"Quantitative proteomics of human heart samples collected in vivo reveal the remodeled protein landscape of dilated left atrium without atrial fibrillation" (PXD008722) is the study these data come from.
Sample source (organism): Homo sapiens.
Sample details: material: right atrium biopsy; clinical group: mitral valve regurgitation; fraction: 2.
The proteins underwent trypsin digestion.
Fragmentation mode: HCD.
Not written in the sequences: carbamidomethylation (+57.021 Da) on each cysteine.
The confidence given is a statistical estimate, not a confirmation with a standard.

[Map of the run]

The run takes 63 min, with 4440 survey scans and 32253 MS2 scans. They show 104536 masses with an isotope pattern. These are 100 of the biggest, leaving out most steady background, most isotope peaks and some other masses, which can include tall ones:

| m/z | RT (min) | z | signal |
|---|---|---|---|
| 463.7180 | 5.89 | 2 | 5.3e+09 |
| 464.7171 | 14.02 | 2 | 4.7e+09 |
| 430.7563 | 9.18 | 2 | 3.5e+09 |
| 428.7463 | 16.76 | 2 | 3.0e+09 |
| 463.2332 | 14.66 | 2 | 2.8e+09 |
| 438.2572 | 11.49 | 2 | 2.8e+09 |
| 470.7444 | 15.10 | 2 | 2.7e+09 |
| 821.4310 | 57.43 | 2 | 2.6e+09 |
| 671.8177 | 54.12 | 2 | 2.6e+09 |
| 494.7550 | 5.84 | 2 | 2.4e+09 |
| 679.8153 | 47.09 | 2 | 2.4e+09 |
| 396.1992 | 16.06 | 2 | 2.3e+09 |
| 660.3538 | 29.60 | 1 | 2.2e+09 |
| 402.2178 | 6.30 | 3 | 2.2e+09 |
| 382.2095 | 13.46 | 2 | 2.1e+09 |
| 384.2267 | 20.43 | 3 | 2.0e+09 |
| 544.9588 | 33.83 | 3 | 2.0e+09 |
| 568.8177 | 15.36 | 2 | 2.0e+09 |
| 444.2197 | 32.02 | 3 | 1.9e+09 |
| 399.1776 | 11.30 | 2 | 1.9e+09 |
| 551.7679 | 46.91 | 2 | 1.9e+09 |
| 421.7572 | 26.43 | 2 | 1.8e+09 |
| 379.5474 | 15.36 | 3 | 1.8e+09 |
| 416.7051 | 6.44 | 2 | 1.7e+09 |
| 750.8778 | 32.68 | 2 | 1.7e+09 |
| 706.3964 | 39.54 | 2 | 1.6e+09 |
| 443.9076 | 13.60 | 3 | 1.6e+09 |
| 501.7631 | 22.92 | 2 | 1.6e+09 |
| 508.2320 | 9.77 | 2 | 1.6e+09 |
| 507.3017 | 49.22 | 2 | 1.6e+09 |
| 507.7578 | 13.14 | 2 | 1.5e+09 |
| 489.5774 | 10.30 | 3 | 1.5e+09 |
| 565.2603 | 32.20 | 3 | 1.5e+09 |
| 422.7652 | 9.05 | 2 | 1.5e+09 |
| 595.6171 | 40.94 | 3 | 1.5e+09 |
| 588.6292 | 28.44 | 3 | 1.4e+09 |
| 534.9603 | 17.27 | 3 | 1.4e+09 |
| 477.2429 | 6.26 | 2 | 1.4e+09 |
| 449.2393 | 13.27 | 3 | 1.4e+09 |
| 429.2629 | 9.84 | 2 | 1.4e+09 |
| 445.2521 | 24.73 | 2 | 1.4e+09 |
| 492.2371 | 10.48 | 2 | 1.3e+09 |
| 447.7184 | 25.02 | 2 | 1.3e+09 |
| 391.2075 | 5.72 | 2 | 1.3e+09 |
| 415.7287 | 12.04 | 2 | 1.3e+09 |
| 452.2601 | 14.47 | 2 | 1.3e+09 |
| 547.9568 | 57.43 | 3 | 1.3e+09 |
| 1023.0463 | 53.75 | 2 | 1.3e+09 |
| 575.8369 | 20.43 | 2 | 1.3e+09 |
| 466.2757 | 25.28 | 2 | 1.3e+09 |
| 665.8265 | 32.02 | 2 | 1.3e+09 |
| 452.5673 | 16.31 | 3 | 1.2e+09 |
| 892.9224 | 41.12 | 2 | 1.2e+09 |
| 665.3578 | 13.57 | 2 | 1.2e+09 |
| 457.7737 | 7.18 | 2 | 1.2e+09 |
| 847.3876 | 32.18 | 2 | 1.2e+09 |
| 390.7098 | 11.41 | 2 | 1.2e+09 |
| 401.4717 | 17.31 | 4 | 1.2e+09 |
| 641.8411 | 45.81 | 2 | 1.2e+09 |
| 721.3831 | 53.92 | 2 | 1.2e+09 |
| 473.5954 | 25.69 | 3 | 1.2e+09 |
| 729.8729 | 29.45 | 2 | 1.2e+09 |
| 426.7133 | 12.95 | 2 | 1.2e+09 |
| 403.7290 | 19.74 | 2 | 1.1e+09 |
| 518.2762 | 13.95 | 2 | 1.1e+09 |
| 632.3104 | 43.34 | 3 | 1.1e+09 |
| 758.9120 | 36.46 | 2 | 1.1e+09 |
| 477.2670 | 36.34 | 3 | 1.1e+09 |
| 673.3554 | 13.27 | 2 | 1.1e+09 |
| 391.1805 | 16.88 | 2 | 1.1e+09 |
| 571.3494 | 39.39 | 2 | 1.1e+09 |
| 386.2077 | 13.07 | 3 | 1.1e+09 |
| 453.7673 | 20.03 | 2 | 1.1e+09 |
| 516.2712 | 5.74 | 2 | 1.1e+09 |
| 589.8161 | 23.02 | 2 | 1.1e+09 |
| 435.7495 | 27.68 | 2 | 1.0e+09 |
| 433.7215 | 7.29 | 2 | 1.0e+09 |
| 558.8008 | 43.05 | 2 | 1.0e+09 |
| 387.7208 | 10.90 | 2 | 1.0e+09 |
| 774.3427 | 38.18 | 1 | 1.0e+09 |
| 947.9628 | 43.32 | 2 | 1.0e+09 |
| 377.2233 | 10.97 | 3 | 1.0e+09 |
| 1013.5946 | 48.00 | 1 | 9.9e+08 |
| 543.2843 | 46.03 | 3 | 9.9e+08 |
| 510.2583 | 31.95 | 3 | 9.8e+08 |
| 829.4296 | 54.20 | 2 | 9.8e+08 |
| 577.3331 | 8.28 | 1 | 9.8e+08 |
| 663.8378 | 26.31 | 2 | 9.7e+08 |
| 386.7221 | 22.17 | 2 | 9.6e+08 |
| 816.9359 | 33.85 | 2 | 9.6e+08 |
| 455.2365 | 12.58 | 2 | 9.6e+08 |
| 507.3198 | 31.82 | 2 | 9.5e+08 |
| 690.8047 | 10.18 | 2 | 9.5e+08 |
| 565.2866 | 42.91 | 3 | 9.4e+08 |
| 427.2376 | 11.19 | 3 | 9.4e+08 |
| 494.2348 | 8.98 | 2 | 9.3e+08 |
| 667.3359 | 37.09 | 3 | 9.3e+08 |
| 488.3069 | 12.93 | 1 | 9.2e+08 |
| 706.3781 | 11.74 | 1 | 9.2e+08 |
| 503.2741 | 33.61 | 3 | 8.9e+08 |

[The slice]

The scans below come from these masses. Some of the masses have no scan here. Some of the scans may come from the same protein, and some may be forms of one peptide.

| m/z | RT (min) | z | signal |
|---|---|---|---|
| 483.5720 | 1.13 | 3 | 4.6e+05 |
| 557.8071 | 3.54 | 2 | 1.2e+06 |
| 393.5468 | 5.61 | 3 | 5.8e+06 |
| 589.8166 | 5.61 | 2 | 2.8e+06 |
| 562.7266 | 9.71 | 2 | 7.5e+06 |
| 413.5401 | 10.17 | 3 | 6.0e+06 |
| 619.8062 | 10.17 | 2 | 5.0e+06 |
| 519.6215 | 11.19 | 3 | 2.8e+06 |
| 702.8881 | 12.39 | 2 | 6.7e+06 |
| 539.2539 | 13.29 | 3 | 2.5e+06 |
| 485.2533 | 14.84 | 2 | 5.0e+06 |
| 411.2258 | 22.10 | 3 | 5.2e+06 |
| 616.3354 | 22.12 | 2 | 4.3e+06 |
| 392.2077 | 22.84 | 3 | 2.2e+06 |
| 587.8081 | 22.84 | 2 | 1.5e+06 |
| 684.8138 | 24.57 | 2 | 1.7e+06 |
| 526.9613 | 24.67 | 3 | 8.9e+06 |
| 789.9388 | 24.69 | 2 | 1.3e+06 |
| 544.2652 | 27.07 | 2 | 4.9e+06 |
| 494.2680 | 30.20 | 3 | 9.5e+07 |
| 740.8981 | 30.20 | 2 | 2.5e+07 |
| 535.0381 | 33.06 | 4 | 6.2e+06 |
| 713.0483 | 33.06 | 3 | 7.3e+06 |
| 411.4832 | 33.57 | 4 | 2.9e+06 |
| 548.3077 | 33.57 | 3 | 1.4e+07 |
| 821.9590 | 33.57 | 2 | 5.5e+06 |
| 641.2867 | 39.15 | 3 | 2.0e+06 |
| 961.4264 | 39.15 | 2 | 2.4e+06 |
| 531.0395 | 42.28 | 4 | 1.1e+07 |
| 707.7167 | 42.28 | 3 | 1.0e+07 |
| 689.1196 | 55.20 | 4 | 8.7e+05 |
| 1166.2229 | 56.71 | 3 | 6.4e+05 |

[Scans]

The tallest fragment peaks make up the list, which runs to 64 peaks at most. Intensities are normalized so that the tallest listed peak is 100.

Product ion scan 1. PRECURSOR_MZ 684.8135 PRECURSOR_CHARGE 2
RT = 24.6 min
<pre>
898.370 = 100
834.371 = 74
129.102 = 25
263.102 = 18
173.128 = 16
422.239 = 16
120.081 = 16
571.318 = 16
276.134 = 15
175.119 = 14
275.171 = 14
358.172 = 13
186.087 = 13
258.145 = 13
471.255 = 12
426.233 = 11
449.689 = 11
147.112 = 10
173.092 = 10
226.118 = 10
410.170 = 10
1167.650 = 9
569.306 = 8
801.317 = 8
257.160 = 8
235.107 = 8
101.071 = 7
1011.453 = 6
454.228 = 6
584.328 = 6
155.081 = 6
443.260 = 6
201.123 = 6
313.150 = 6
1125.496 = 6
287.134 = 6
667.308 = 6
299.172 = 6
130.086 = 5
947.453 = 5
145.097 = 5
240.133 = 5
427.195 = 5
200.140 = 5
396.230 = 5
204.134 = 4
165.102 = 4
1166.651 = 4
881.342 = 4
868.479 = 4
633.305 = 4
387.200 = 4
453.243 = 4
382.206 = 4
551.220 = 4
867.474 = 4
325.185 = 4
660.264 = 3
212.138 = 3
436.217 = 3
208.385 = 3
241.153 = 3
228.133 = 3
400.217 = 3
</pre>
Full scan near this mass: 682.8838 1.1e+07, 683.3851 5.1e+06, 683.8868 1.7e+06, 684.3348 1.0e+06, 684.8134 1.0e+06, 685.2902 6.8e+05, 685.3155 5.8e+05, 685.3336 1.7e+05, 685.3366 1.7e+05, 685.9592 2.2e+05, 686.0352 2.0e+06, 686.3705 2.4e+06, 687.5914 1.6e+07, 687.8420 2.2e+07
Ranked matches:
  ATANLPSYNM[Oxidation]DR 0.99
Protein: Ubiquitin-associated domain-containing protein 1 (UBAC1, Q9BSL1)
Peaks accounted for: a2 (145.10), b2-18 (155.08), b2 (173.09), y1 (175.12), b3-18 (226.12), int. TAN (287.13), int. ANL (299.17), int. NLP (325.19), b4 (358.17), int. TANL (400.22), a5 (443.26), y7(2+) (449.69), b5-18 (453.24), b5-17 (454.23), b5 (471.26), y4 (551.22), y6 (801.32), y7-64 (834.37), y7-17 (881.34), y7 (898.37), y8-64 (947.45), y8 (1011.45), y9 (1125.50)

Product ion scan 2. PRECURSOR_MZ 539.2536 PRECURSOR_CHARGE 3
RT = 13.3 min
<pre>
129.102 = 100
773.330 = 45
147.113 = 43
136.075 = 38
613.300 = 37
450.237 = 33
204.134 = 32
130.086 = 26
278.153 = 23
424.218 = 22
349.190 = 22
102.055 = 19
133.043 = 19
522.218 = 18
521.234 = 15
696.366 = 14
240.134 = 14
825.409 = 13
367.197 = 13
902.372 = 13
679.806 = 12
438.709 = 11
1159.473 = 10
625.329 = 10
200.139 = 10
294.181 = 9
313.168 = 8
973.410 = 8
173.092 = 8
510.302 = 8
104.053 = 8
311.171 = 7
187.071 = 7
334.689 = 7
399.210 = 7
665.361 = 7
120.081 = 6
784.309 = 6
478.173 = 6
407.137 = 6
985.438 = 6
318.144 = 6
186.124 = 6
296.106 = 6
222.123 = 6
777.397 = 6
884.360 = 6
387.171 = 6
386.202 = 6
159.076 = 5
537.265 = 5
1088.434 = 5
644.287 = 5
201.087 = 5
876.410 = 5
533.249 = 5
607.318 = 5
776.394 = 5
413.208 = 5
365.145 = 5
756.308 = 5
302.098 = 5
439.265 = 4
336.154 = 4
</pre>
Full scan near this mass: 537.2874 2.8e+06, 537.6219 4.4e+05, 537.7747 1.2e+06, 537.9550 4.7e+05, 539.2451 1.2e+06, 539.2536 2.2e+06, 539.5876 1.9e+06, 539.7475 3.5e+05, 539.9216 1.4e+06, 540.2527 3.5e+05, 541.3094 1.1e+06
Ranked matches:
  EKAKADAECYTAMK 0.99
Protein: Erlin-2 (ERLIN2, O94905)
Peaks accounted for: a1 (102.06), Imm-M (104.05), y1-18 (129.10), y1-17 (130.09), Imm-C(cam) (133.04), Imm-Y (136.08), y1 (147.11), int. AD-28 (159.08), int. TA (173.09), int. AD (187.07), int. KA (200.14), int. AE (201.09), b2-18 (240.13), y2 (278.15), b3-18 (311.17), b6-18(2+) (313.17), int. YTA-18 (318.14), int. YTA (336.15), y3 (349.19), int. AKAD (386.20), y6(2+) (387.17), b8-18(2+) (413.21), b4-18 (439.27), y4 (450.24), b5-18 (510.30), precursor-18(3+) (533.25), y5 (613.30), b6-18 (625.33), y11(2+) (644.29), y12(2+) (679.81), b7-18 (696.37), y6-17 (756.31), y6 (773.33), b8-18 (825.41), y7-18 (884.36), y7 (902.37), y8 (973.41), b9-18 (985.44), y9 (1088.43), y10 (1159.47)

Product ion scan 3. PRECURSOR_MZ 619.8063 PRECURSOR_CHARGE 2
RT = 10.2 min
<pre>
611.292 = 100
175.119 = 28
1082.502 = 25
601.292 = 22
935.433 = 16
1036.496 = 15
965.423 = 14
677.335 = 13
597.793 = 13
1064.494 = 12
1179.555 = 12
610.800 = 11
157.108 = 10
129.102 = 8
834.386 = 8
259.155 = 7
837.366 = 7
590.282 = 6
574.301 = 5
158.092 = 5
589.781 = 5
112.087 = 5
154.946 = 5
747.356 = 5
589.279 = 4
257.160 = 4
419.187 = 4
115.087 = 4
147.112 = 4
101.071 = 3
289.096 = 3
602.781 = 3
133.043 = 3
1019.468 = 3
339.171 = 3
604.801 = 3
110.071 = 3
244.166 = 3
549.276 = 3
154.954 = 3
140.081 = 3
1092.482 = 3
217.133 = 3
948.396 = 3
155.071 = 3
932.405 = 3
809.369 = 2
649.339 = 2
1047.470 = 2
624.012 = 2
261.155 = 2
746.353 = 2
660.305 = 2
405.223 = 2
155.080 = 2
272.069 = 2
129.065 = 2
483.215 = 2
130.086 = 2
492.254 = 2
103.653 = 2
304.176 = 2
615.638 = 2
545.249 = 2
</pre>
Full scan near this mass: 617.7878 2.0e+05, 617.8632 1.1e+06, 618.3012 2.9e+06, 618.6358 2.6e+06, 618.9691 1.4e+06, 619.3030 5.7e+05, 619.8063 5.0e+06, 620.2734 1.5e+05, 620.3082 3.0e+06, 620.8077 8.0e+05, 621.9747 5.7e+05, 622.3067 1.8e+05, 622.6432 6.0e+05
Ranked matches:
  RFTSGQCQVR 0.99
Protein: 1-acyl-sn-glycerol-3-phosphate acyltransferase alpha (AGPAT1, Q99943)
Peaks accounted for: Imm-Q (101.07), Imm-R-17 (112.09), Imm-C(cam) (133.04), y1-18 (157.11), y1-17 (158.09), y1 (175.12), y2-17 (257.16), int. QC (289.10), b2 (304.18), b6(2+) (339.17), b3 (405.22), b7(2+) (419.19), b8(2+) (483.22), b4 (492.25), y4-17 (545.25), b5 (549.28), precursor-18(2+) (610.80), precursor-17(2+) (611.29), a6 (649.34), b6-17 (660.31), b6 (677.34), y6 (747.36), a7 (809.37), y7 (834.39), b7 (837.37), y8 (935.43), b8-17 (948.40), b8 (965.42), a9 (1036.50), b9-17 (1047.47), b9 (1064.49), y9 (1082.50)

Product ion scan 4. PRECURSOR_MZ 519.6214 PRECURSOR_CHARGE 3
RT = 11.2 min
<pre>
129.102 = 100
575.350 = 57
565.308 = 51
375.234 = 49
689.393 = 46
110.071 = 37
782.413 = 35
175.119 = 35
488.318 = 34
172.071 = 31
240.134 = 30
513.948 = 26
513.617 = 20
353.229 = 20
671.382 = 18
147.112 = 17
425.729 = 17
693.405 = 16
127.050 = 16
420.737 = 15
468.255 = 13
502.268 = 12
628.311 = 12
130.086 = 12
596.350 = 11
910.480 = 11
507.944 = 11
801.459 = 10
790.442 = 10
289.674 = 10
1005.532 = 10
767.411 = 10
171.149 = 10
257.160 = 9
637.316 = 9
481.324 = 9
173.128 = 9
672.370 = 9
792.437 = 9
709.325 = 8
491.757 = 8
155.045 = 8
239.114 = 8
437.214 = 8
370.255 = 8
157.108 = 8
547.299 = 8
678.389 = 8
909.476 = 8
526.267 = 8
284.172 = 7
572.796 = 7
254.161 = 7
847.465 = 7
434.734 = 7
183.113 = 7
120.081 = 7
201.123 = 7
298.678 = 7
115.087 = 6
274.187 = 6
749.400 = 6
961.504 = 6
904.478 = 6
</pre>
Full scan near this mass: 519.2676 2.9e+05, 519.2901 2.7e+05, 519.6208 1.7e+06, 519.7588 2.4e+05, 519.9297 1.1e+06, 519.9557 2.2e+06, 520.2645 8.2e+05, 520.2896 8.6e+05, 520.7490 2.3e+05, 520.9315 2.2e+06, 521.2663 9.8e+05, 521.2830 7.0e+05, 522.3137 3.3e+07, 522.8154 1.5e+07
Ranked matches:
  RPVKDGGGTNSITVR 0.99
Protein: Multidrug resistance-associated protein 1 (ABCC1, P33527)
Peaks accounted for: y1-18 (157.11), int. GGG (172.07), int. SI-28 (173.13), y1 (175.12), int. SI-18 (183.11), int. SI (201.12), b2 (254.16), y2-17 (257.16), y2 (274.19), b5-18(2+) (289.67), b5(2+) (298.68), b3 (353.23), y3 (375.23), b9-18(2+) (425.73), b9(2+) (434.73), b4 (481.32), y4 (488.32), b10(2+) (491.76), precursor-18(3+) (513.62), precursor-17(3+) (513.95), b11-18(2+) (526.27), y5 (575.35), b5 (596.35), y6-18 (671.38), y6-17 (672.37), y6 (689.39), b8-18 (749.40), b8 (767.41), y7 (790.44), y8 (847.47), y9 (904.48), y10 (961.50)

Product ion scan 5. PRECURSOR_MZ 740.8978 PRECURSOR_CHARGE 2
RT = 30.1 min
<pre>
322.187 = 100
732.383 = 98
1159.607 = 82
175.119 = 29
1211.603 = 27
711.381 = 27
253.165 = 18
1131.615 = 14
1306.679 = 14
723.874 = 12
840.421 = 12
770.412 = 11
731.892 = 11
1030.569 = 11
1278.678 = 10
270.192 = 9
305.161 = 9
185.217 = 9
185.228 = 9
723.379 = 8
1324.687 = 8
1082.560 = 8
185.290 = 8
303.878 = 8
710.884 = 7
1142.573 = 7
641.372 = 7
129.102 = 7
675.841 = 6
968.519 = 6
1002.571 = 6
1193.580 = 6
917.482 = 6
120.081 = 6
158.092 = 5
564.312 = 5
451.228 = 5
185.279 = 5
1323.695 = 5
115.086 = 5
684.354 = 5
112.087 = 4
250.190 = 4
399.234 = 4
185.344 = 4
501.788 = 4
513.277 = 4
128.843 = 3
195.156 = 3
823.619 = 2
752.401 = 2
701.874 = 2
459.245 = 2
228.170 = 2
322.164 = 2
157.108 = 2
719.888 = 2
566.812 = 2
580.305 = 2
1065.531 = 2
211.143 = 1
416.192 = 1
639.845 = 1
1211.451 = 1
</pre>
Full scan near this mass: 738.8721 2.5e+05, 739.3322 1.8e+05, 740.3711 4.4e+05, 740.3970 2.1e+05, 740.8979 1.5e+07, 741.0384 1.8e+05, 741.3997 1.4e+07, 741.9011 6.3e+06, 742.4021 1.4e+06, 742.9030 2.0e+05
Ranked matches:
  LRENKEFLEFR 0.99
Protein: Protein NipSnap homolog 2 (NIPSNAP2, O75323)
Peaks accounted for: Imm-R-17 (112.09), Imm-F (120.08), y1-18 (157.11), y1-17 (158.09), y1 (175.12), b2-17 (253.17), b2 (270.19), y2-17 (305.16), y2 (322.19), b3 (399.23), y3 (451.23), b7(2+) (459.25), b4 (513.28), y4 (564.31), b9(2+) (580.31), b5 (641.37), y10-17(2+) (675.84), y10(2+) (684.35), y5 (711.38), precursor-18(2+) (731.89), precursor-17(2+) (732.38), b6-18 (752.40), b6 (770.41), y6 (840.42), b7 (917.48), y7 (968.52), a8 (1002.57), b8 (1030.57), y8-17 (1065.53), y8 (1082.56), a9 (1131.62), b9-17 (1142.57), b9 (1159.61), y9 (1211.60), a10 (1278.68), b10 (1306.68)

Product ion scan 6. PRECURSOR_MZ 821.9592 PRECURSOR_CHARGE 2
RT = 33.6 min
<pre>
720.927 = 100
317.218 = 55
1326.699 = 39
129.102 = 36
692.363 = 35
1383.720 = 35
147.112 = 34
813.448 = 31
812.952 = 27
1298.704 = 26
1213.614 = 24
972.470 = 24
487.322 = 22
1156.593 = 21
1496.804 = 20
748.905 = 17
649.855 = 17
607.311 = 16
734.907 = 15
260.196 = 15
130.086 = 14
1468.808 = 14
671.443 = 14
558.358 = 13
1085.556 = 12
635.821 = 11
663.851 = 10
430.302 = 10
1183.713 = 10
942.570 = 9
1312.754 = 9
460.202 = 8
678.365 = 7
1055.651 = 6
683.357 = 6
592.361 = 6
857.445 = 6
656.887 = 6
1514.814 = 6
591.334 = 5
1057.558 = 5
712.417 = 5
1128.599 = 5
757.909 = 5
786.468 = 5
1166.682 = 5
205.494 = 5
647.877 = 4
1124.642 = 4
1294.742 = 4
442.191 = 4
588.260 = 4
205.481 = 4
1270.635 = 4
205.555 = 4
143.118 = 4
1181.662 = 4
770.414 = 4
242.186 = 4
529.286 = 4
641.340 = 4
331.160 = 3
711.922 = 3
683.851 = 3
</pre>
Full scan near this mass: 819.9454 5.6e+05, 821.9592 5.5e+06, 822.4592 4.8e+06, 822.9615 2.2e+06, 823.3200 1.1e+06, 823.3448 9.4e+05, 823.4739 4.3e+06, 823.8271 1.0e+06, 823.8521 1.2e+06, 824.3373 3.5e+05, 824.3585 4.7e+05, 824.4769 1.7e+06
Ranked matches:
  SDKEQLRDIAGIGLK 0.99
Protein: Cullin-associated NEDD8-dissociated protein 2 (CAND2, O75155)
Peaks accounted for: y1-18 (129.10), y1-17 (130.09), y1 (147.11), y2-18 (242.19), y2 (260.20), y3 (317.22), b3 (331.16), y4 (430.30), b4-18 (442.19), b4 (460.20), y5 (487.32), y6 (558.36), b5 (588.26), y11(2+) (592.36), b11(2+) (607.31), y12-18(2+) (647.88), y12(2+) (656.89), b12(2+) (663.85), y7 (671.44), b13-18(2+) (683.36), b13-17(2+) (683.85), b13(2+) (692.36), y13-18(2+) (711.92), y13-17(2+) (712.42), y13(2+) (720.93), b14(2+) (748.91), y8 (786.47), precursor-18(2+) (812.95), precursor-17(2+) (813.45), b7 (857.45), y9 (942.57), b8 (972.47), y10 (1055.65), a9 (1057.56), b9 (1085.56), a10 (1128.60), b10 (1156.59), y11-17 (1166.68), y11 (1183.71), b11 (1213.61), y12-18 (1294.74), a12 (1298.70), y12 (1312.75), b12 (1326.70), b13 (1383.72), a14 (1468.81), b14 (1496.80)

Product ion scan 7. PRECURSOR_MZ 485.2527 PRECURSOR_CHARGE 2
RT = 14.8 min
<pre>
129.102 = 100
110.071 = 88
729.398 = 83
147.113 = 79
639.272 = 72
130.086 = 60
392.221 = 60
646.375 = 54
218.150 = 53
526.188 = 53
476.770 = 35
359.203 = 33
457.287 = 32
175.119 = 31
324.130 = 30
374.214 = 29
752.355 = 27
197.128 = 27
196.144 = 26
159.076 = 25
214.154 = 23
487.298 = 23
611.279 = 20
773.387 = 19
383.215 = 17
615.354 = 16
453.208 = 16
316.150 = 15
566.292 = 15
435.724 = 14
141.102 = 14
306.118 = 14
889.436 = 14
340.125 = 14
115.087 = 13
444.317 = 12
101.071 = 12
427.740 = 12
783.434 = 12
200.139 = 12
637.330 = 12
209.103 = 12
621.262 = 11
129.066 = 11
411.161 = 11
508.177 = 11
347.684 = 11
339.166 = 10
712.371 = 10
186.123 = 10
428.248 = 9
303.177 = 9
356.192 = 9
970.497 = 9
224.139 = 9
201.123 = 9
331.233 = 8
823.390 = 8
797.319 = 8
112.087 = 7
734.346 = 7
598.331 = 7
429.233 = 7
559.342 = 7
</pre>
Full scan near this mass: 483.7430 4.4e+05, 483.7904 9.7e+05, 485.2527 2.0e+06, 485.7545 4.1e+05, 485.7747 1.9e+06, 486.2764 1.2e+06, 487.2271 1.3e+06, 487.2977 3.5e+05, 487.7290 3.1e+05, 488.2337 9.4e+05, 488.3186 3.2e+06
Ranked matches:
  DAHSN[Deamidated]LLAK 0.99
Protein: Protein NipSnap homolog 2 (NIPSNAP2, O75323)
Peaks accounted for: Imm-H (110.07), y1-18 (129.10), y1-17 (130.09), y1 (147.11), a2 (159.08), y2-18 (200.14), y2-17 (201.12), int. AH (209.10), y2 (218.15), b3-18 (306.12), int. SN[Deamidated]L (316.15), b3 (324.13), y3 (331.23), int. HSN[Deamidated] (340.13), y7-18(2+) (383.22), y7(2+) (392.22), b4 (411.16), y8(2+) (427.74), int. SN[Deamidated]LL (429.23), y4 (444.32), int. HSN[Deamidated]L (453.21), b5-18 (508.18), b5 (526.19), y5 (559.34), a6 (611.28), b6-18 (621.26), b6 (639.27), y6 (646.38), b7-18 (734.35), b7 (752.36), y7 (783.43), b8 (823.39)

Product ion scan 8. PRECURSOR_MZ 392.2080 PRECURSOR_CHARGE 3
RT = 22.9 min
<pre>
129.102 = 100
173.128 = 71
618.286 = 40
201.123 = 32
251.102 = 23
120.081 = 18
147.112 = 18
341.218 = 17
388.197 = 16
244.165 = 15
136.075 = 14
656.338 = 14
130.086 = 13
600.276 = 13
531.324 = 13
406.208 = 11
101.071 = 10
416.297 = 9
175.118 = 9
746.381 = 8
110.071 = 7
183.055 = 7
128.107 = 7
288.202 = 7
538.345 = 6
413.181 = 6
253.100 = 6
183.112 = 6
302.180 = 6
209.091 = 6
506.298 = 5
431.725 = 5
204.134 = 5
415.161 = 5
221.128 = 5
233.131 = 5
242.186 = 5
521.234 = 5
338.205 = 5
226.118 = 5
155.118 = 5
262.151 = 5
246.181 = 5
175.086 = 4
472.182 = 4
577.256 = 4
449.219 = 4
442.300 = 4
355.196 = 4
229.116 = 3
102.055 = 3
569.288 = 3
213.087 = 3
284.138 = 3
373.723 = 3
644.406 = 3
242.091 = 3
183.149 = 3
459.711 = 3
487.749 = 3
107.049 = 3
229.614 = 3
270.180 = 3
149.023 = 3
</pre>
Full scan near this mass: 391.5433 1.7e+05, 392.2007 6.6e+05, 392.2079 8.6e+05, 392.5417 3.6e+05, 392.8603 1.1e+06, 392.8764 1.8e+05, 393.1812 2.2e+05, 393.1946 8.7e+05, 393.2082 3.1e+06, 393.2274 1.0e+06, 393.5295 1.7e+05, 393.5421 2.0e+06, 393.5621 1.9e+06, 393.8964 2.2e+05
Ranked matches:
  TVDLKPDW[Oxidation]GK 0.90
Protein: Stress-induced-phosphoprotein 1 (STIP1, P31948)
Peaks accounted for: y1-18 (129.10), y1-17 (130.09), y1 (147.11), a2 (173.13), b2-18 (183.11), b2 (201.12), y2 (204.13), y3-18 (388.20), y3 (406.21), int. PDW[Oxidation] (415.16), int. PDW[Oxidation]G (472.18), y8(2+) (487.75), y4 (521.23), y5-18 (600.28), y5 (618.29), y6 (746.38)

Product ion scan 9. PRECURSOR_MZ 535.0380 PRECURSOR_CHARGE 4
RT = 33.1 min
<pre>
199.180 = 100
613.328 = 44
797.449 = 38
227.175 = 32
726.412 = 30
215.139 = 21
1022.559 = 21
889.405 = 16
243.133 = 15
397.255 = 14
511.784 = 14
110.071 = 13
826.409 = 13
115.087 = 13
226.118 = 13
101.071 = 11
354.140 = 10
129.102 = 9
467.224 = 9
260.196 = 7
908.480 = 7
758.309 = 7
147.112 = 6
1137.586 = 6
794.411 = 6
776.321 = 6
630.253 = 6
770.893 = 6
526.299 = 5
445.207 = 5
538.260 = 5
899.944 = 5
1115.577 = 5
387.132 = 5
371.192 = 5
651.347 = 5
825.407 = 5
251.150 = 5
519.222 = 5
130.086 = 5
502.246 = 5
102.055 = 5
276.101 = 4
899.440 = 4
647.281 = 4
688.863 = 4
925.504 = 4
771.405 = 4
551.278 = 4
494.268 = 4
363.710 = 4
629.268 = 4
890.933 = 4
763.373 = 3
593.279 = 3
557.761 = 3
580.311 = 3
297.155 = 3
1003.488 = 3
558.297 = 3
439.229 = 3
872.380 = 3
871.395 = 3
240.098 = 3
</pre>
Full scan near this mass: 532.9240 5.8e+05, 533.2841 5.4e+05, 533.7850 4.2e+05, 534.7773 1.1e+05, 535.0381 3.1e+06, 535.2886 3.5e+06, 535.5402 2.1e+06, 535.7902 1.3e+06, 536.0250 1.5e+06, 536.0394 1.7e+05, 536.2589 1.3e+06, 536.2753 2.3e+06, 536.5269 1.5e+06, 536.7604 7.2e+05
Ranked matches:
  LILEQM[Oxidation]QKDPQALSEHLK 0.99
Protein: Stress-induced-phosphoprotein 1 (STIP1, P31948)
Peaks accounted for: Imm-Q (101.07), Imm-E (102.06), Imm-H (110.07), y1-18 (129.10), y1-17 (130.09), y1 (147.11), a2 (199.18), int. LE-28 (215.14), int. PQ (226.12), b2 (227.18), int. LE (243.13), int. HL (251.15), y2 (260.20), int. QM[Oxidation] (276.10), int. PQA (297.16), int. SEH (354.14), y6(2+) (363.71), int. LEQ (371.19), y3 (397.26), int. LSEH (467.22), y9(2+) (511.78), int. M[Oxidation]QKD (519.22), y4 (526.30), y5 (613.33), y12-17(2+) (688.86), y6 (726.41), y13(2+) (770.89), y7 (797.45), y14-17(2+) (826.41), y15-17(2+) (890.93), y15(2+) (899.44), y15(2+) M+1 (899.94), y8-17 (908.48), y8 (925.50), y9 (1022.56), b9 (1115.58), y10 (1137.59)

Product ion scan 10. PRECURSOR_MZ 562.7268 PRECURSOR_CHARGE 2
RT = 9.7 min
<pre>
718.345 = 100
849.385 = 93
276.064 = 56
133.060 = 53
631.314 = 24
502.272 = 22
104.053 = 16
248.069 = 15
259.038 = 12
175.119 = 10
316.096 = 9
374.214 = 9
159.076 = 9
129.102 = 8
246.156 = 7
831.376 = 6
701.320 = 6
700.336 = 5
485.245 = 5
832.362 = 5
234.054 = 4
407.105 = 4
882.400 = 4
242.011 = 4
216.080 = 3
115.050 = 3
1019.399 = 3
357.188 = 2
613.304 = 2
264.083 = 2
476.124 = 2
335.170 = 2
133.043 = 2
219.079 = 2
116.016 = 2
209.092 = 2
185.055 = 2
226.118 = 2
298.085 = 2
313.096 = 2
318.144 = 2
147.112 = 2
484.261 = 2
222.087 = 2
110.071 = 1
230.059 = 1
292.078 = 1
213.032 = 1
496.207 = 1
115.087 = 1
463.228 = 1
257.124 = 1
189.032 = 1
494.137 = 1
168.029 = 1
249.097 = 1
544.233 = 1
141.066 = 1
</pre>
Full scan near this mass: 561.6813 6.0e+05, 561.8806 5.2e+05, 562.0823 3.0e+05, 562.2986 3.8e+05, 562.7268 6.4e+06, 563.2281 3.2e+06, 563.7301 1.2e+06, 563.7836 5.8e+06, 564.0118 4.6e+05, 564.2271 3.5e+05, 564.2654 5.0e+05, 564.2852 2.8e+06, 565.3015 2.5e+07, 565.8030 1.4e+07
Ranked matches:
  DCMSEQQAR 0.99
Protein: Cytochrome c oxidase assembly factor 4 homolog, mitochondrial (COA4, Q9NYJ1)
Peaks accounted for: Imm-M (104.05), Imm-C(cam) (133.04), y1 (175.12), int. MS (219.08), y2 (246.16), a2 (248.07), int. QQ (257.12), int. CM-28 (264.08), b2 (276.06), int. CM (292.08), y3-17 (357.19), y3 (374.21), b3 (407.11), b4-18 (476.12), y4-18 (484.26), y4-17 (485.25), b4 (494.14), y8-18(2+) (496.21), y4 (502.27), y5-18 (613.30), y5 (631.31), y6-18 (700.34), y6-17 (701.32), y6 (718.35), y7-18 (831.38), y7-17 (832.36), y7 (849.39)

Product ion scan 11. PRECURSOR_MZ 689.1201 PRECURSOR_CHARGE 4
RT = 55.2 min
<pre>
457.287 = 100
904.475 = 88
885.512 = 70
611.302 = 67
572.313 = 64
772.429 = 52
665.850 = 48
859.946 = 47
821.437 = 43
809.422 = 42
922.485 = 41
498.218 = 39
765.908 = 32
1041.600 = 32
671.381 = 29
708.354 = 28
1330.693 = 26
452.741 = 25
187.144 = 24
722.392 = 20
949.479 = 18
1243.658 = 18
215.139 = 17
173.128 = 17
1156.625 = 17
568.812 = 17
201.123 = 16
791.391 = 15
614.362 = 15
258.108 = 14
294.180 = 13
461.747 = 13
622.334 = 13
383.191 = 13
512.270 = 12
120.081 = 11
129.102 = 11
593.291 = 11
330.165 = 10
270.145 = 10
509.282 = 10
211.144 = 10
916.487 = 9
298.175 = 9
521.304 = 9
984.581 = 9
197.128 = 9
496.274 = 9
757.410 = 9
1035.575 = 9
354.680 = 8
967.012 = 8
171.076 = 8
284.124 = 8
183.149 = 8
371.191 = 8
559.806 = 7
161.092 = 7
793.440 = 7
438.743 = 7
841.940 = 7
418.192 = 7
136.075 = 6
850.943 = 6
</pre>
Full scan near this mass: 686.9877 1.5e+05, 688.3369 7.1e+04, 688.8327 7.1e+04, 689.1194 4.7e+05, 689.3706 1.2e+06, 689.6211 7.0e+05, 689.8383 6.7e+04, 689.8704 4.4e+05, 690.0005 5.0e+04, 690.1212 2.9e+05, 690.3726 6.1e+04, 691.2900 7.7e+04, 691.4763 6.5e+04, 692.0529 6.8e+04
Ranked matches:
  IPADVDPLTITSSLSSDGVLTVN[Deamidated]GPRK 0.80
  PIADVDPLTITSSLSSDGVLTVN[Deamidated]GPRK 0.20
The order of two neighbouring residues is in doubt.
Protein: Alpha-crystallin B chain (CRYAB, P02511), if the peptide is right
Peaks accounted for (best match): y1-18 (129.10), int. SL-28 (173.13), a2 (183.15), int. LT-28 (187.14), int. LT-18 (197.13), int. SL (201.12), b2 (211.14), int. LT (215.14), int. PAD (284.12), int. PADV (383.19), y4 (457.29), b5 (496.27), int. PADVD (498.22), y10(2+) (521.30), y5 (572.31), b6-18 (593.29), b6 (611.30), y12(2+) (622.33), y13(2+) (665.85), y6 (671.38), b7 (708.35), y14(2+) (722.39), y15(2+) (765.91), y7 (772.43), a8 (793.44), y16(2+) (809.42), b8 (821.44), y17-18(2+) (850.94), y17(2+) (859.95), y8 (885.51), b9-18 (904.48), y18(2+) (916.49), b9 (922.49), y19(2+) (967.01), y9 (984.58), b10 (1035.58), y10 (1041.60), y11 (1156.63), y12 (1243.66), y13 (1330.69)

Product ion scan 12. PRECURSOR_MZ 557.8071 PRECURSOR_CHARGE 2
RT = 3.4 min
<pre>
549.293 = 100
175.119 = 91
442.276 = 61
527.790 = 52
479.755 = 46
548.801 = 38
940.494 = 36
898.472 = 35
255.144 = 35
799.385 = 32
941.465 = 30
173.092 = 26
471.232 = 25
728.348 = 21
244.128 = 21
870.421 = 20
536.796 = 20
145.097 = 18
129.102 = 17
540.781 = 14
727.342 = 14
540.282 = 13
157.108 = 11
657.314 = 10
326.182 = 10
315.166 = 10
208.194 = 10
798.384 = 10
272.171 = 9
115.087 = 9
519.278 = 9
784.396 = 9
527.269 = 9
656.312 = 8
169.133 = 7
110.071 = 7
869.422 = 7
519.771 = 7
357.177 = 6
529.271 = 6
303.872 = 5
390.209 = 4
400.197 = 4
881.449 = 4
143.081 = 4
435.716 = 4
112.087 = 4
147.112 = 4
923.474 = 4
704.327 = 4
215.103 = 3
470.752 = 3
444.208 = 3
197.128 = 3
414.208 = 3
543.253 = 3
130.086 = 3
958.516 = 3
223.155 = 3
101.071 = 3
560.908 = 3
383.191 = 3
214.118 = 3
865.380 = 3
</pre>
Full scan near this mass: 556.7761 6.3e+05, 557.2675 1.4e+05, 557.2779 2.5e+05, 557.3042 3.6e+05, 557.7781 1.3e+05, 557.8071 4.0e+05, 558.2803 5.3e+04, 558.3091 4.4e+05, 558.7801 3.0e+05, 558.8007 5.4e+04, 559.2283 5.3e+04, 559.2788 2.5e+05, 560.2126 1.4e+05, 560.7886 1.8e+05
Ranked matches:
  RQEELQRR 0.80
Protein: Cytochrome c oxidase assembly factor 4 homolog, mitochondrial (COA4, Q9NYJ1), if the peptide is right
Peaks accounted for: Imm-Q (101.07), Imm-R-17 (112.09), y1-18 (157.11), y1 (175.12), b3 (414.21), b7(2+) (470.75), y7(2+) (479.76), b4 (543.25), precursor-18(2+) (548.80), precursor-17(2+) (549.29), b6 (784.40), b7-17 (923.47), b7 (940.49), y7 (958.52)

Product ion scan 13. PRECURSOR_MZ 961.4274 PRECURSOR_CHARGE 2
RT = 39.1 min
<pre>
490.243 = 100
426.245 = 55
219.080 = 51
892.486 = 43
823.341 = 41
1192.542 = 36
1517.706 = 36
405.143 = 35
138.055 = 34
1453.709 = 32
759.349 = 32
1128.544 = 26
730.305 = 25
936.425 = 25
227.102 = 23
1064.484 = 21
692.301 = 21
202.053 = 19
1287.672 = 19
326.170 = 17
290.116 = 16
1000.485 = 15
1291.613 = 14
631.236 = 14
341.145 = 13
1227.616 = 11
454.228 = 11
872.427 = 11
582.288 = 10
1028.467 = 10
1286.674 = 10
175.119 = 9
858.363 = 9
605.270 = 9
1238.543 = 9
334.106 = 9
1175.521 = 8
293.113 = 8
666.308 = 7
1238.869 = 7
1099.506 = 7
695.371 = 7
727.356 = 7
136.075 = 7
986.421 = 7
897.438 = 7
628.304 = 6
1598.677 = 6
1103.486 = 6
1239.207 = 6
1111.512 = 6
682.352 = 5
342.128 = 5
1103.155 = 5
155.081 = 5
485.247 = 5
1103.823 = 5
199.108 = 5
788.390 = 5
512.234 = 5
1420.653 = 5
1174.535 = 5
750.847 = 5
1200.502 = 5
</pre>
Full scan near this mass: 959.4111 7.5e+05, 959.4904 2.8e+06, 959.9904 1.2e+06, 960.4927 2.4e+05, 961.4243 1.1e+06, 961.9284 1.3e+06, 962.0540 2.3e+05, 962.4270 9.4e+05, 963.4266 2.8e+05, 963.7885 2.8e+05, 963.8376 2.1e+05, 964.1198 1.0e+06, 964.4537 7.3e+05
Ranked matches:
  AM[Oxidation]ADPEVQQIMSDPAM[Oxidation]R 0.99
Protein: Stress-induced-phosphoprotein 1 (STIP1, P31948)
Peaks accounted for: b2-64 (155.08), y1 (175.12), int. PE-28 (199.11), b2 (219.08), int. PE (227.10), b3 (290.12), int. PEV (326.17), int. M[Oxidation]AD (334.11), b4-64 (341.15), int. DPE (342.13), b4 (405.14), y4-64 (426.25), int. PEVQ (454.23), y4 (490.24), int. PEVQQ (582.29), y5 (605.27), y6-64 (628.30), b6 (631.24), b7-64 (666.31), y6 (692.30), int. PEVQQI (695.37), y13-64(2+) (727.36), b7 (730.31), y13-17(2+) (750.85), y13(2+) (759.35), y7 (823.34), b8 (858.36), y8-64 (872.43), y8 (936.43), b9 (986.42), y9-64 (1000.49), y9 (1064.48), b10 (1099.51), y10-64 (1128.54), y10-18 (1174.54), y10-17 (1175.52), y10 (1192.54), y11-64 (1227.62), y11 (1291.61), y12 (1420.65), y13-64 (1453.71), y13 (1517.71)

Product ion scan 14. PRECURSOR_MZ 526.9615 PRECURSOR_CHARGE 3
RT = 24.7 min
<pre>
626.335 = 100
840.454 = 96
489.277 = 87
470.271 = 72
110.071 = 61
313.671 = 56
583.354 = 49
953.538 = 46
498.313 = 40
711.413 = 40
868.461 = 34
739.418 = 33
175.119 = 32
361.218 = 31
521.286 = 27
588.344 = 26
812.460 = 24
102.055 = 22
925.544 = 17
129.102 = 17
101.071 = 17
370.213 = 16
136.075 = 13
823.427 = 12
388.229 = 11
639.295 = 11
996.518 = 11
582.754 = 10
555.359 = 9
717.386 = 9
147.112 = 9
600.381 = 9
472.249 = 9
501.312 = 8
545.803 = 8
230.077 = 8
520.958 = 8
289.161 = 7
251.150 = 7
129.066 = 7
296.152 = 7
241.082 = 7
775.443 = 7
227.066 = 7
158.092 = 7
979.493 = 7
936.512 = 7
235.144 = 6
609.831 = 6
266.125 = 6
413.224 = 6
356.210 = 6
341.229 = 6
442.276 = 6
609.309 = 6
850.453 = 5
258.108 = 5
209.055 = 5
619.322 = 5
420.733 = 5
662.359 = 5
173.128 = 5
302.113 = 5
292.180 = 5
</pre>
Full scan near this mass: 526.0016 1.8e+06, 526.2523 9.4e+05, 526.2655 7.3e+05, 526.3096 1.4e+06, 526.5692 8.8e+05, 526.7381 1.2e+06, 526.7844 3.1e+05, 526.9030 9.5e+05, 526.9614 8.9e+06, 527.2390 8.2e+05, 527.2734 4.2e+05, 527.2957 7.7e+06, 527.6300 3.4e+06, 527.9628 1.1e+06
Ranked matches:
  RLAEIQELHQSVR 0.99
Protein: Coiled-coil domain-containing protein 22 (CCDC22, O60826)
Peaks accounted for: Imm-Q (101.07), Imm-E (102.06), Imm-H (110.07), y1-17 (158.09), y1 (175.12), int. LH (251.15), int. QE (258.11), int. HQ (266.13), b5(2+) (292.18), y5(2+) (313.67), b3 (341.23), b6(2+) (356.21), y3 (361.22), y6(2+) (370.21), b7(2+) (420.73), a4 (442.28), b4 (470.27), y4-17 (472.25), y4 (489.28), precursor-18(3+) (520.96), precursor-17(3+) (521.29), b9(2+) (545.80), a5 (555.36), b5 (583.35), y5-17 (609.31), b10(2+) (609.83), y5 (626.34), b6 (711.41), y6 (739.42), a7 (812.46), b7-17 (823.43), b7 (840.45), y7-18 (850.45), y7 (868.46), a8 (925.54), b8-17 (936.51), b8 (953.54), y8-17 (979.49), y8 (996.52)

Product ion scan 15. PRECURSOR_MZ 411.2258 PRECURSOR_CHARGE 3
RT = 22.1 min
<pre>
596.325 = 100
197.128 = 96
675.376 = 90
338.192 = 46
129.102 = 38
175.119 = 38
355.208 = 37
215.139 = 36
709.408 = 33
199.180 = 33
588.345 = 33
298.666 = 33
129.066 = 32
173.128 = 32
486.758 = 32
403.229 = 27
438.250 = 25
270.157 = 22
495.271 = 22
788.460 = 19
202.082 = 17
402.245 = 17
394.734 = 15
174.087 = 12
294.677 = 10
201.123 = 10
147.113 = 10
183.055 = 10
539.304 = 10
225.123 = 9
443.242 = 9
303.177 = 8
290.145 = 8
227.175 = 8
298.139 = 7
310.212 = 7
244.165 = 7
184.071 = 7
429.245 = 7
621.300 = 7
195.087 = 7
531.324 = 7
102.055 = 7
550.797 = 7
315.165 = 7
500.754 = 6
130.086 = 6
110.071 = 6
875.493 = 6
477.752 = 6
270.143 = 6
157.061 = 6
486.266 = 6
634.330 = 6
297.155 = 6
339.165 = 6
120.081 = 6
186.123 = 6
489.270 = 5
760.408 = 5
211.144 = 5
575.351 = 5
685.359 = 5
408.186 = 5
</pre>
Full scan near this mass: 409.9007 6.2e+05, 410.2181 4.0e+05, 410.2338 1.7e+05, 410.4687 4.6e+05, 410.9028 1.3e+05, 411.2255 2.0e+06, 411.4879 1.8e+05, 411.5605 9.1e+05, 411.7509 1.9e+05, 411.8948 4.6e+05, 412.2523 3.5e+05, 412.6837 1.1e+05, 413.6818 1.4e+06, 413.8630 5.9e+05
Ranked matches:
  EINSLSGKLDR 0.99
Protein: Coiled-coil domain-containing protein 22 (CCDC22, O60826)
Peaks accounted for: a1 (102.06), y1 (175.12), a2 (215.14), b2-18 (225.12), y2 (290.15), y5(2+) (294.68), int. INS-18 (297.16), int. INS (315.17), y6(2+) (338.19), b3-18 (339.17), y7(2+) (394.73), y3 (403.23), y8-18(2+) (429.25), y8(2+) (438.25), y9-18(2+) (486.27), y9-17(2+) (486.76), y9(2+) (495.27), y4 (531.32), y5 (588.35), y6 (675.38), y7 (788.46), y8 (875.49)

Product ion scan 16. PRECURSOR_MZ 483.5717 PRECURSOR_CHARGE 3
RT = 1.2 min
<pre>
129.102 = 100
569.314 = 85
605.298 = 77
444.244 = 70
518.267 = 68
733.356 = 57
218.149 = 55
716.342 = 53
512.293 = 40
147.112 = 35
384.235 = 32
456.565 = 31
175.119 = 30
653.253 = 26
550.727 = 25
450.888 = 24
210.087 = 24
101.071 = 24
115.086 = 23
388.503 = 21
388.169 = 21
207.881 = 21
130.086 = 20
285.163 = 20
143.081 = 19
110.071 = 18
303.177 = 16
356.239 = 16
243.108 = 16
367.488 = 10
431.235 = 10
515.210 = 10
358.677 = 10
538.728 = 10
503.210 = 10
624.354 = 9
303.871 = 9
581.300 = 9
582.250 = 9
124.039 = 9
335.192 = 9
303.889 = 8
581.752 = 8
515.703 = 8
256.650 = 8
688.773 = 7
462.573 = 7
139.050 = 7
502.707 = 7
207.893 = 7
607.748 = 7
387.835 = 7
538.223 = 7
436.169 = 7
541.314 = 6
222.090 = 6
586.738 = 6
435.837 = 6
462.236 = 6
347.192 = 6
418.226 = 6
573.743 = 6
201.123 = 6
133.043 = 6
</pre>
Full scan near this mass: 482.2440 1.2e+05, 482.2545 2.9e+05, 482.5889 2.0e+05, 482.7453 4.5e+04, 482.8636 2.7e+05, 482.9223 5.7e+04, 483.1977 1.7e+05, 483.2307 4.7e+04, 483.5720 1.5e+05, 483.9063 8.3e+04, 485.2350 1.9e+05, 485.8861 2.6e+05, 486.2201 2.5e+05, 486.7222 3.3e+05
Ranked matches:
  RQVQGM[Oxidation]QSSQQR 0.99
Protein: V-type proton ATPase subunit G 2 (ATP6V1G2, O95670)
Peaks accounted for: Imm-Q (101.07), y1 (175.12), b4(2+) (256.65), b2 (285.16), y2 (303.18), a3 (356.24), b6(2+) (358.68), b3 (384.24), y3 (431.24), precursor-64(3+) (462.24), precursor-64(3+) M+1 (462.57), b4 (512.29), y4 (518.27), b5 (569.31), y5 (605.30), y6 (733.36)

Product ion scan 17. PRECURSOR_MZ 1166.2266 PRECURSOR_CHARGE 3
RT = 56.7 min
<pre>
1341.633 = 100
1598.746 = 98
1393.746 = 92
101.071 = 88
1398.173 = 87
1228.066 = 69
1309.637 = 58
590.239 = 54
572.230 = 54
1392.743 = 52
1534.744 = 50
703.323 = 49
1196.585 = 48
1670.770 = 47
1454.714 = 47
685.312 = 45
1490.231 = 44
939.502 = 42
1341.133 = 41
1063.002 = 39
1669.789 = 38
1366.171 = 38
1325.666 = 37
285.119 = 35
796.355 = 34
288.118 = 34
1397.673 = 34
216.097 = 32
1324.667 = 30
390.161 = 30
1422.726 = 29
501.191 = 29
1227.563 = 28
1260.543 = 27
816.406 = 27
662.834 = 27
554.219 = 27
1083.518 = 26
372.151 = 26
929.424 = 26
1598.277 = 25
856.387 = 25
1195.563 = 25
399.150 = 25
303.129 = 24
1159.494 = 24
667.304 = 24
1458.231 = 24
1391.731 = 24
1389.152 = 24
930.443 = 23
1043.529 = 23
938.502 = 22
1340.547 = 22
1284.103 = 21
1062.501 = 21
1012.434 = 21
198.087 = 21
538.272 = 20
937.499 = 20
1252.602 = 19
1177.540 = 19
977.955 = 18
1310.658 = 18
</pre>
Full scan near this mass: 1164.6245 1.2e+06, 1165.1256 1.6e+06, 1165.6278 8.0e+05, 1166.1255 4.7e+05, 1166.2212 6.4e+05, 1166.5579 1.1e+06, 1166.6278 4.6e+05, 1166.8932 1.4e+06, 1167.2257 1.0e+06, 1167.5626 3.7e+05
Ranked matches:
  SSQSEALLNITNN[Deamidated]GIHFAPLQTFTDEEMM[Oxidation]IK 0.45
  SSQSEALLNITNN[Deamidated]GIHFAPLQTFTDEEM[Oxidation]MIK 0.35
  SSQSEALLNITN[Deamidated]NGIHFAPLQTFTDEEM[Oxidation]MIK 0.05
Positional isomers that this scan does not fully resolve.
Protein: Short/branched chain specific acyl-CoA dehydrogenase, mitochondrial (ACADSB, P45954)
Peaks accounted for (best match): Imm-Q (101.07), b3-18 (285.12), int. SEA (288.12), b3 (303.13), b4-18 (372.15), b4 (390.16), b5-18 (501.19), y4 (538.27), b6-18 (572.23), b6 (590.24), y5 (667.30), b7-18 (685.31), b7 (703.32), y6 (796.36), b8 (816.41), b9 (930.44), y8 (1012.43), b10 (1043.53), y18(2+) (1062.50), y18(2+) M+1 (1063.00), y9 (1159.49), y21-64(2+) (1195.56), y21(2+) (1227.56), y21(2+) M+1 (1228.07), y10 (1260.54), y22(2+) (1284.10), y23(2+) (1341.13), y23(2+) M+1 (1341.63), y24-17(2+) (1389.15), y24(2+) (1397.67), y24(2+) M+1 (1398.17), y13-64 (1534.74), y13 (1598.75), y14 (1669.79)

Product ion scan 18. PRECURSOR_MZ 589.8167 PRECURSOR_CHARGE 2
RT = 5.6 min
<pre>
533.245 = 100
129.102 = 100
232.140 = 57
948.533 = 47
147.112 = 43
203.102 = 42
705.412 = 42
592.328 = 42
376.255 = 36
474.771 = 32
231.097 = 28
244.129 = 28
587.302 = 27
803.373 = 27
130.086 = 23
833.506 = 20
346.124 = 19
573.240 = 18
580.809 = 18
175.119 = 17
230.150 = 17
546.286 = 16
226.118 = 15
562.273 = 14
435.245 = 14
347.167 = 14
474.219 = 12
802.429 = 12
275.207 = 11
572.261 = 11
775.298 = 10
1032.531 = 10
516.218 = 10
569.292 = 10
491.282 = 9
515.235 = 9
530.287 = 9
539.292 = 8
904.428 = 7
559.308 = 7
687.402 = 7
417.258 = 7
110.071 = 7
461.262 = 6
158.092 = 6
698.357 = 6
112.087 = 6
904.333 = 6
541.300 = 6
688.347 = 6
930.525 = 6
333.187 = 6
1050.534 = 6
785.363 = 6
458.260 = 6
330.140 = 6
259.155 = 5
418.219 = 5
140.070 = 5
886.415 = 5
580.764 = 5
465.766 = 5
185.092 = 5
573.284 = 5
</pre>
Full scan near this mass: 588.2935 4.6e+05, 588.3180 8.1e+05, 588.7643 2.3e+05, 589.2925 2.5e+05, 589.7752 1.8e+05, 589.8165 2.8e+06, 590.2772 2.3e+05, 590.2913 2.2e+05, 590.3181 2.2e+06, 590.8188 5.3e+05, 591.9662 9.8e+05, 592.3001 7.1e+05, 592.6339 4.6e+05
Ranked matches:
  TEDKITDTKK 0.99
Protein: Serine/threonine-protein kinase WNK1 (WNK1, Q9H4A3)
Peaks accounted for: y1-18 (129.10), y1-17 (130.09), y1 (147.11), a2 (203.10), int. TK (230.15), b2 (231.10), int. DK (244.13), y2 (275.21), b3 (346.12), y3 (376.26), y7(2+) (417.26), int. DKIT (458.26), y8-18(2+) (465.77), b4 (474.22), y8(2+) (474.77), y4 (491.28), y9-18(2+) (530.29), y9(2+) (539.29), a5 (559.31), b5-18 (569.29), precursor-18(2+) (580.81), b5 (587.30), y5 (592.33), y6-18 (687.40), b6 (688.35), y6 (705.41), b7-18 (785.36), b7 (803.37), y7 (833.51), b8-18 (886.42), b8 (904.43), y8-18 (930.53), y8 (948.53)

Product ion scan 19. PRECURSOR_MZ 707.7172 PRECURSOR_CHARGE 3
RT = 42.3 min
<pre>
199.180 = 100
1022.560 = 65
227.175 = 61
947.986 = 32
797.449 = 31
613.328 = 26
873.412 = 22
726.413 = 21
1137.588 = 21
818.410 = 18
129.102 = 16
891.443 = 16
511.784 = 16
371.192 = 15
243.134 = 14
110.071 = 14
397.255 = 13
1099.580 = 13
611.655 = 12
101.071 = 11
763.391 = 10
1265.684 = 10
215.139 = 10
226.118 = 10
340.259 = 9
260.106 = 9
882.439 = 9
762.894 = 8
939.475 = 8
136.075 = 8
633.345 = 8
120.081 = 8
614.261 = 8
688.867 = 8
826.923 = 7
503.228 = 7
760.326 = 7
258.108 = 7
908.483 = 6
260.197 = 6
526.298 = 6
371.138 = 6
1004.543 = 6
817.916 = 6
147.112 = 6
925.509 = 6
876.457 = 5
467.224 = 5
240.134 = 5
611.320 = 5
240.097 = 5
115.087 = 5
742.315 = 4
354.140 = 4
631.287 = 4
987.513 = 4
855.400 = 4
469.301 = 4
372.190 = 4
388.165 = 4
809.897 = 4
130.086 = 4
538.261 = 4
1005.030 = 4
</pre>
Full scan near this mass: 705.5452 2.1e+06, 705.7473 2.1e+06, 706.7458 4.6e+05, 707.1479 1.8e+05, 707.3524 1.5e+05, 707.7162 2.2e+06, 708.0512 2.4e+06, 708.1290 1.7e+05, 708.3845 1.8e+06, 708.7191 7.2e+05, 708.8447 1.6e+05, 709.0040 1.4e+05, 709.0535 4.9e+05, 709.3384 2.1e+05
Against scan 9, the neutral mass is about 15.99 Da lighter. Recurring here: scan 9's y4, y5, y6, y7, y8, y9, y9(2+) and y10. Moved by the same mass, divided by the ion's charge: that scan's b9 to 1099.58, y13(2+) to 762.89, y15(2+) to 891.44.
Ranked matches:
  LILEQMQKDPQALSEHLK 0.99
Protein: Stress-induced-phosphoprotein 1 (STIP1, P31948)
Peaks accounted for: Imm-Q (101.07), Imm-H (110.07), y1-18 (129.10), y1-17 (130.09), y1 (147.11), a2 (199.18), int. LE-28 (215.14), int. PQ (226.12), b2 (227.18), int. EQ-18 (240.10), int. LE (243.13), int. EQ (258.11), int. QM (260.11), y2 (260.20), b3 (340.26), int. SEH (354.14), int. LEQ (371.19), int. QKD (372.19), int. QMQ (388.17), y3 (397.26), int. LSEH (467.22), b4 (469.30), int. MQKD (503.23), y9(2+) (511.78), y4 (526.30), y5 (613.33), y11(2+) (633.35), y12-17(2+) (688.87), y6 (726.41), y13(2+) (762.89), y13(2+) M+1 (763.39), y7 (797.45), y14-18(2+) (817.92), y14-17(2+) (818.41), y14(2+) (826.92), y15-18(2+) (882.44), y15(2+) (891.44), y8-17 (908.48), y8 (925.51), y16-17(2+) (939.48), y16(2+) (947.99), y9 (1022.56), b9 (1099.58), y10 (1137.59), y11 (1265.68)

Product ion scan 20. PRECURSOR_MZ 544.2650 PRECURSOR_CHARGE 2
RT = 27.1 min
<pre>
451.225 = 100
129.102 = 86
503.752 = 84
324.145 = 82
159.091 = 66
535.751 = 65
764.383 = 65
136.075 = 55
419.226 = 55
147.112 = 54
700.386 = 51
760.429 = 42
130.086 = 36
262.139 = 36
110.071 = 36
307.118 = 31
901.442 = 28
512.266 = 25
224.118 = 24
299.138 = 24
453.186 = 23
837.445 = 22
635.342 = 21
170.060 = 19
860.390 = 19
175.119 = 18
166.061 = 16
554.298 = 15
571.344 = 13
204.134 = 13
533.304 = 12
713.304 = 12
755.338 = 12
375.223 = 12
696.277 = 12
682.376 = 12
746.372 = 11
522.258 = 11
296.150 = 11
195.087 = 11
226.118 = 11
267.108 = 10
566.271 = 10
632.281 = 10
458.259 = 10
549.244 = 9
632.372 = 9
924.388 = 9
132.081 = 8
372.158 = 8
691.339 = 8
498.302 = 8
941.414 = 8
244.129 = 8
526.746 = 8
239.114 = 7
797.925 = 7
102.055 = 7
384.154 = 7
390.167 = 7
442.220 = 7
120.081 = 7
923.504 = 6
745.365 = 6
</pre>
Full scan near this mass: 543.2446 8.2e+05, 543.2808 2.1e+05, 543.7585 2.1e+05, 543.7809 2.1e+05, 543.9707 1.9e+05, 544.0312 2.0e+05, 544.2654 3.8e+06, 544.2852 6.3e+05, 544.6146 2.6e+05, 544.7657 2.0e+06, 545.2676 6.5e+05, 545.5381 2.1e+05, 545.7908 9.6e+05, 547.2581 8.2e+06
Ranked matches:
  WHELM[Oxidation]LDK 0.99
Protein: Acid ceramidase (ASAH1, Q13510)
Peaks accounted for: Imm-E (102.06), Imm-H (110.07), y1-18 (129.10), y1-17 (130.09), y1 (147.11), Imm-W (159.09), int. HE-28 (239.11), y2-18 (244.13), y2 (262.14), int. HE (267.11), a2 (296.15), b2 (324.15), int. ELM[Oxidation]-18 (372.16), y3 (375.22), int. ELM[Oxidation] (390.17), y7-64(2+) (419.23), y7-18(2+) (442.22), y7(2+) (451.23), b3 (453.19), y4-64 (458.26), precursor-64(2+) (512.27), y4 (522.26), precursor-17(2+) (535.75), b4 (566.27), y5-64 (571.34), y5 (635.34), y6-64 (700.39), b5 (713.30), y6-18 (746.37), y6 (764.38), y7-64 (837.45), y7 (901.44), b7 (941.41)

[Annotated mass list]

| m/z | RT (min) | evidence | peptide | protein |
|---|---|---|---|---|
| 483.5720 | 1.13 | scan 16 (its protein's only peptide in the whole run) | RQVQGM[Oxidation]QSSQQR | ATP6V1G2 (rests on one peptide) |
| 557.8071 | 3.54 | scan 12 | RQEELQRR (uncertain) | COA4, if the peptide is right |
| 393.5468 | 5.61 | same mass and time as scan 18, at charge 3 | TEDKITDTKK | WNK1 |
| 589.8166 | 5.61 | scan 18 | TEDKITDTKK | WNK1 |
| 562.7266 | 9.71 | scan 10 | DCMSEQQAR | COA4 |
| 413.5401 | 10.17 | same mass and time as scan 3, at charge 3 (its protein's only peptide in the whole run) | RFTSGQCQVR | AGPAT1 (rests on one peptide) |
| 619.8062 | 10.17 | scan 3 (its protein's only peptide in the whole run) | RFTSGQCQVR | AGPAT1 (rests on one peptide) |
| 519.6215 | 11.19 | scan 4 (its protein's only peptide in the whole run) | RPVKDGGGTNSITVR | ABCC1 (rests on one peptide) |
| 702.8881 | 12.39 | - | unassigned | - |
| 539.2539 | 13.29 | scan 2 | EKAKADAECYTAMK | ERLIN2 |
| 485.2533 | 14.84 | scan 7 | DAHSN[Deamidated]LLAK | NIPSNAP2 |
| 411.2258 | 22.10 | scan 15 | EINSLSGKLDR | CCDC22 |
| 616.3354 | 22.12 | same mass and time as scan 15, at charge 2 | EINSLSGKLDR | CCDC22 |
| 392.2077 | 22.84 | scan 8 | TVDLKPDW[Oxidation]GK | STIP1 |
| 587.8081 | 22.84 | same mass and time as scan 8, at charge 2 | TVDLKPDW[Oxidation]GK | STIP1 |
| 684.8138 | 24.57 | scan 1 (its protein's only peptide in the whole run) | ATANLPSYNM[Oxidation]DR | UBAC1 (rests on one peptide) |
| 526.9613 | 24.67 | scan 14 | RLAEIQELHQSVR | CCDC22 |
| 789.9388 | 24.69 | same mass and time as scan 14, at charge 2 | RLAEIQELHQSVR | CCDC22 |
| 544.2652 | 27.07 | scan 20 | WHELM[Oxidation]LDK | ASAH1 |
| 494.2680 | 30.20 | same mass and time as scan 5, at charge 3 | LRENKEFLEFR | NIPSNAP2 |
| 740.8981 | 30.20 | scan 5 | LRENKEFLEFR | NIPSNAP2 |
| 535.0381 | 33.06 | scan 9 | LILEQM[Oxidation]QKDPQALSEHLK | STIP1 |
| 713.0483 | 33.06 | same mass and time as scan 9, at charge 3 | LILEQM[Oxidation]QKDPQALSEHLK | STIP1 |
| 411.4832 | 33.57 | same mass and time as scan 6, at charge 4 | SDKEQLRDIAGIGLK | CAND2 |
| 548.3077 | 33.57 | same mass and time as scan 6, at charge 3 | SDKEQLRDIAGIGLK | CAND2 |
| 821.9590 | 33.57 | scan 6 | SDKEQLRDIAGIGLK | CAND2 |
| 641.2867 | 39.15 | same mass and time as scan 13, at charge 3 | AM[Oxidation]ADPEVQQIMSDPAM[Oxidation]R | STIP1 |
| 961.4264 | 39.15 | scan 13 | AM[Oxidation]ADPEVQQIMSDPAM[Oxidation]R | STIP1 |
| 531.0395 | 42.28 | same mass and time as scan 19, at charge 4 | LILEQMQKDPQALSEHLK | STIP1 |
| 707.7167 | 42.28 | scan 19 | LILEQMQKDPQALSEHLK | STIP1 |
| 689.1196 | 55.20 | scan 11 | IPADVDPLTITSSLSSDGVLTVN[Deamidated]GPRK (uncertain) | CRYAB, if the peptide is right |
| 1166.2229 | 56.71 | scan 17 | SSQSEALLNITNN[Deamidated]GIHFAPLQTFTDEEMM[Oxidation]IK (site uncertain) | ACADSB |

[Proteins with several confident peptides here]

- Scans 5 and 7: 2 peptides of Protein NipSnap homolog 2 (NIPSNAP2, O75323). These scans cover residues 59-67 and 144-154 of its 286 residues.
- Scans 8, 9, 13 and 19: 3 peptides of Stress-induced-phosphoprotein 1 (STIP1, P31948). These scans cover residues 64-73 and 489-523 of its 543 residues.
- Scans 14 and 15: 2 peptides of Coiled-coil domain-containing protein 22 (CCDC22, O60826). These scans cover residues 449-461 and 524-534 of its 627 residues.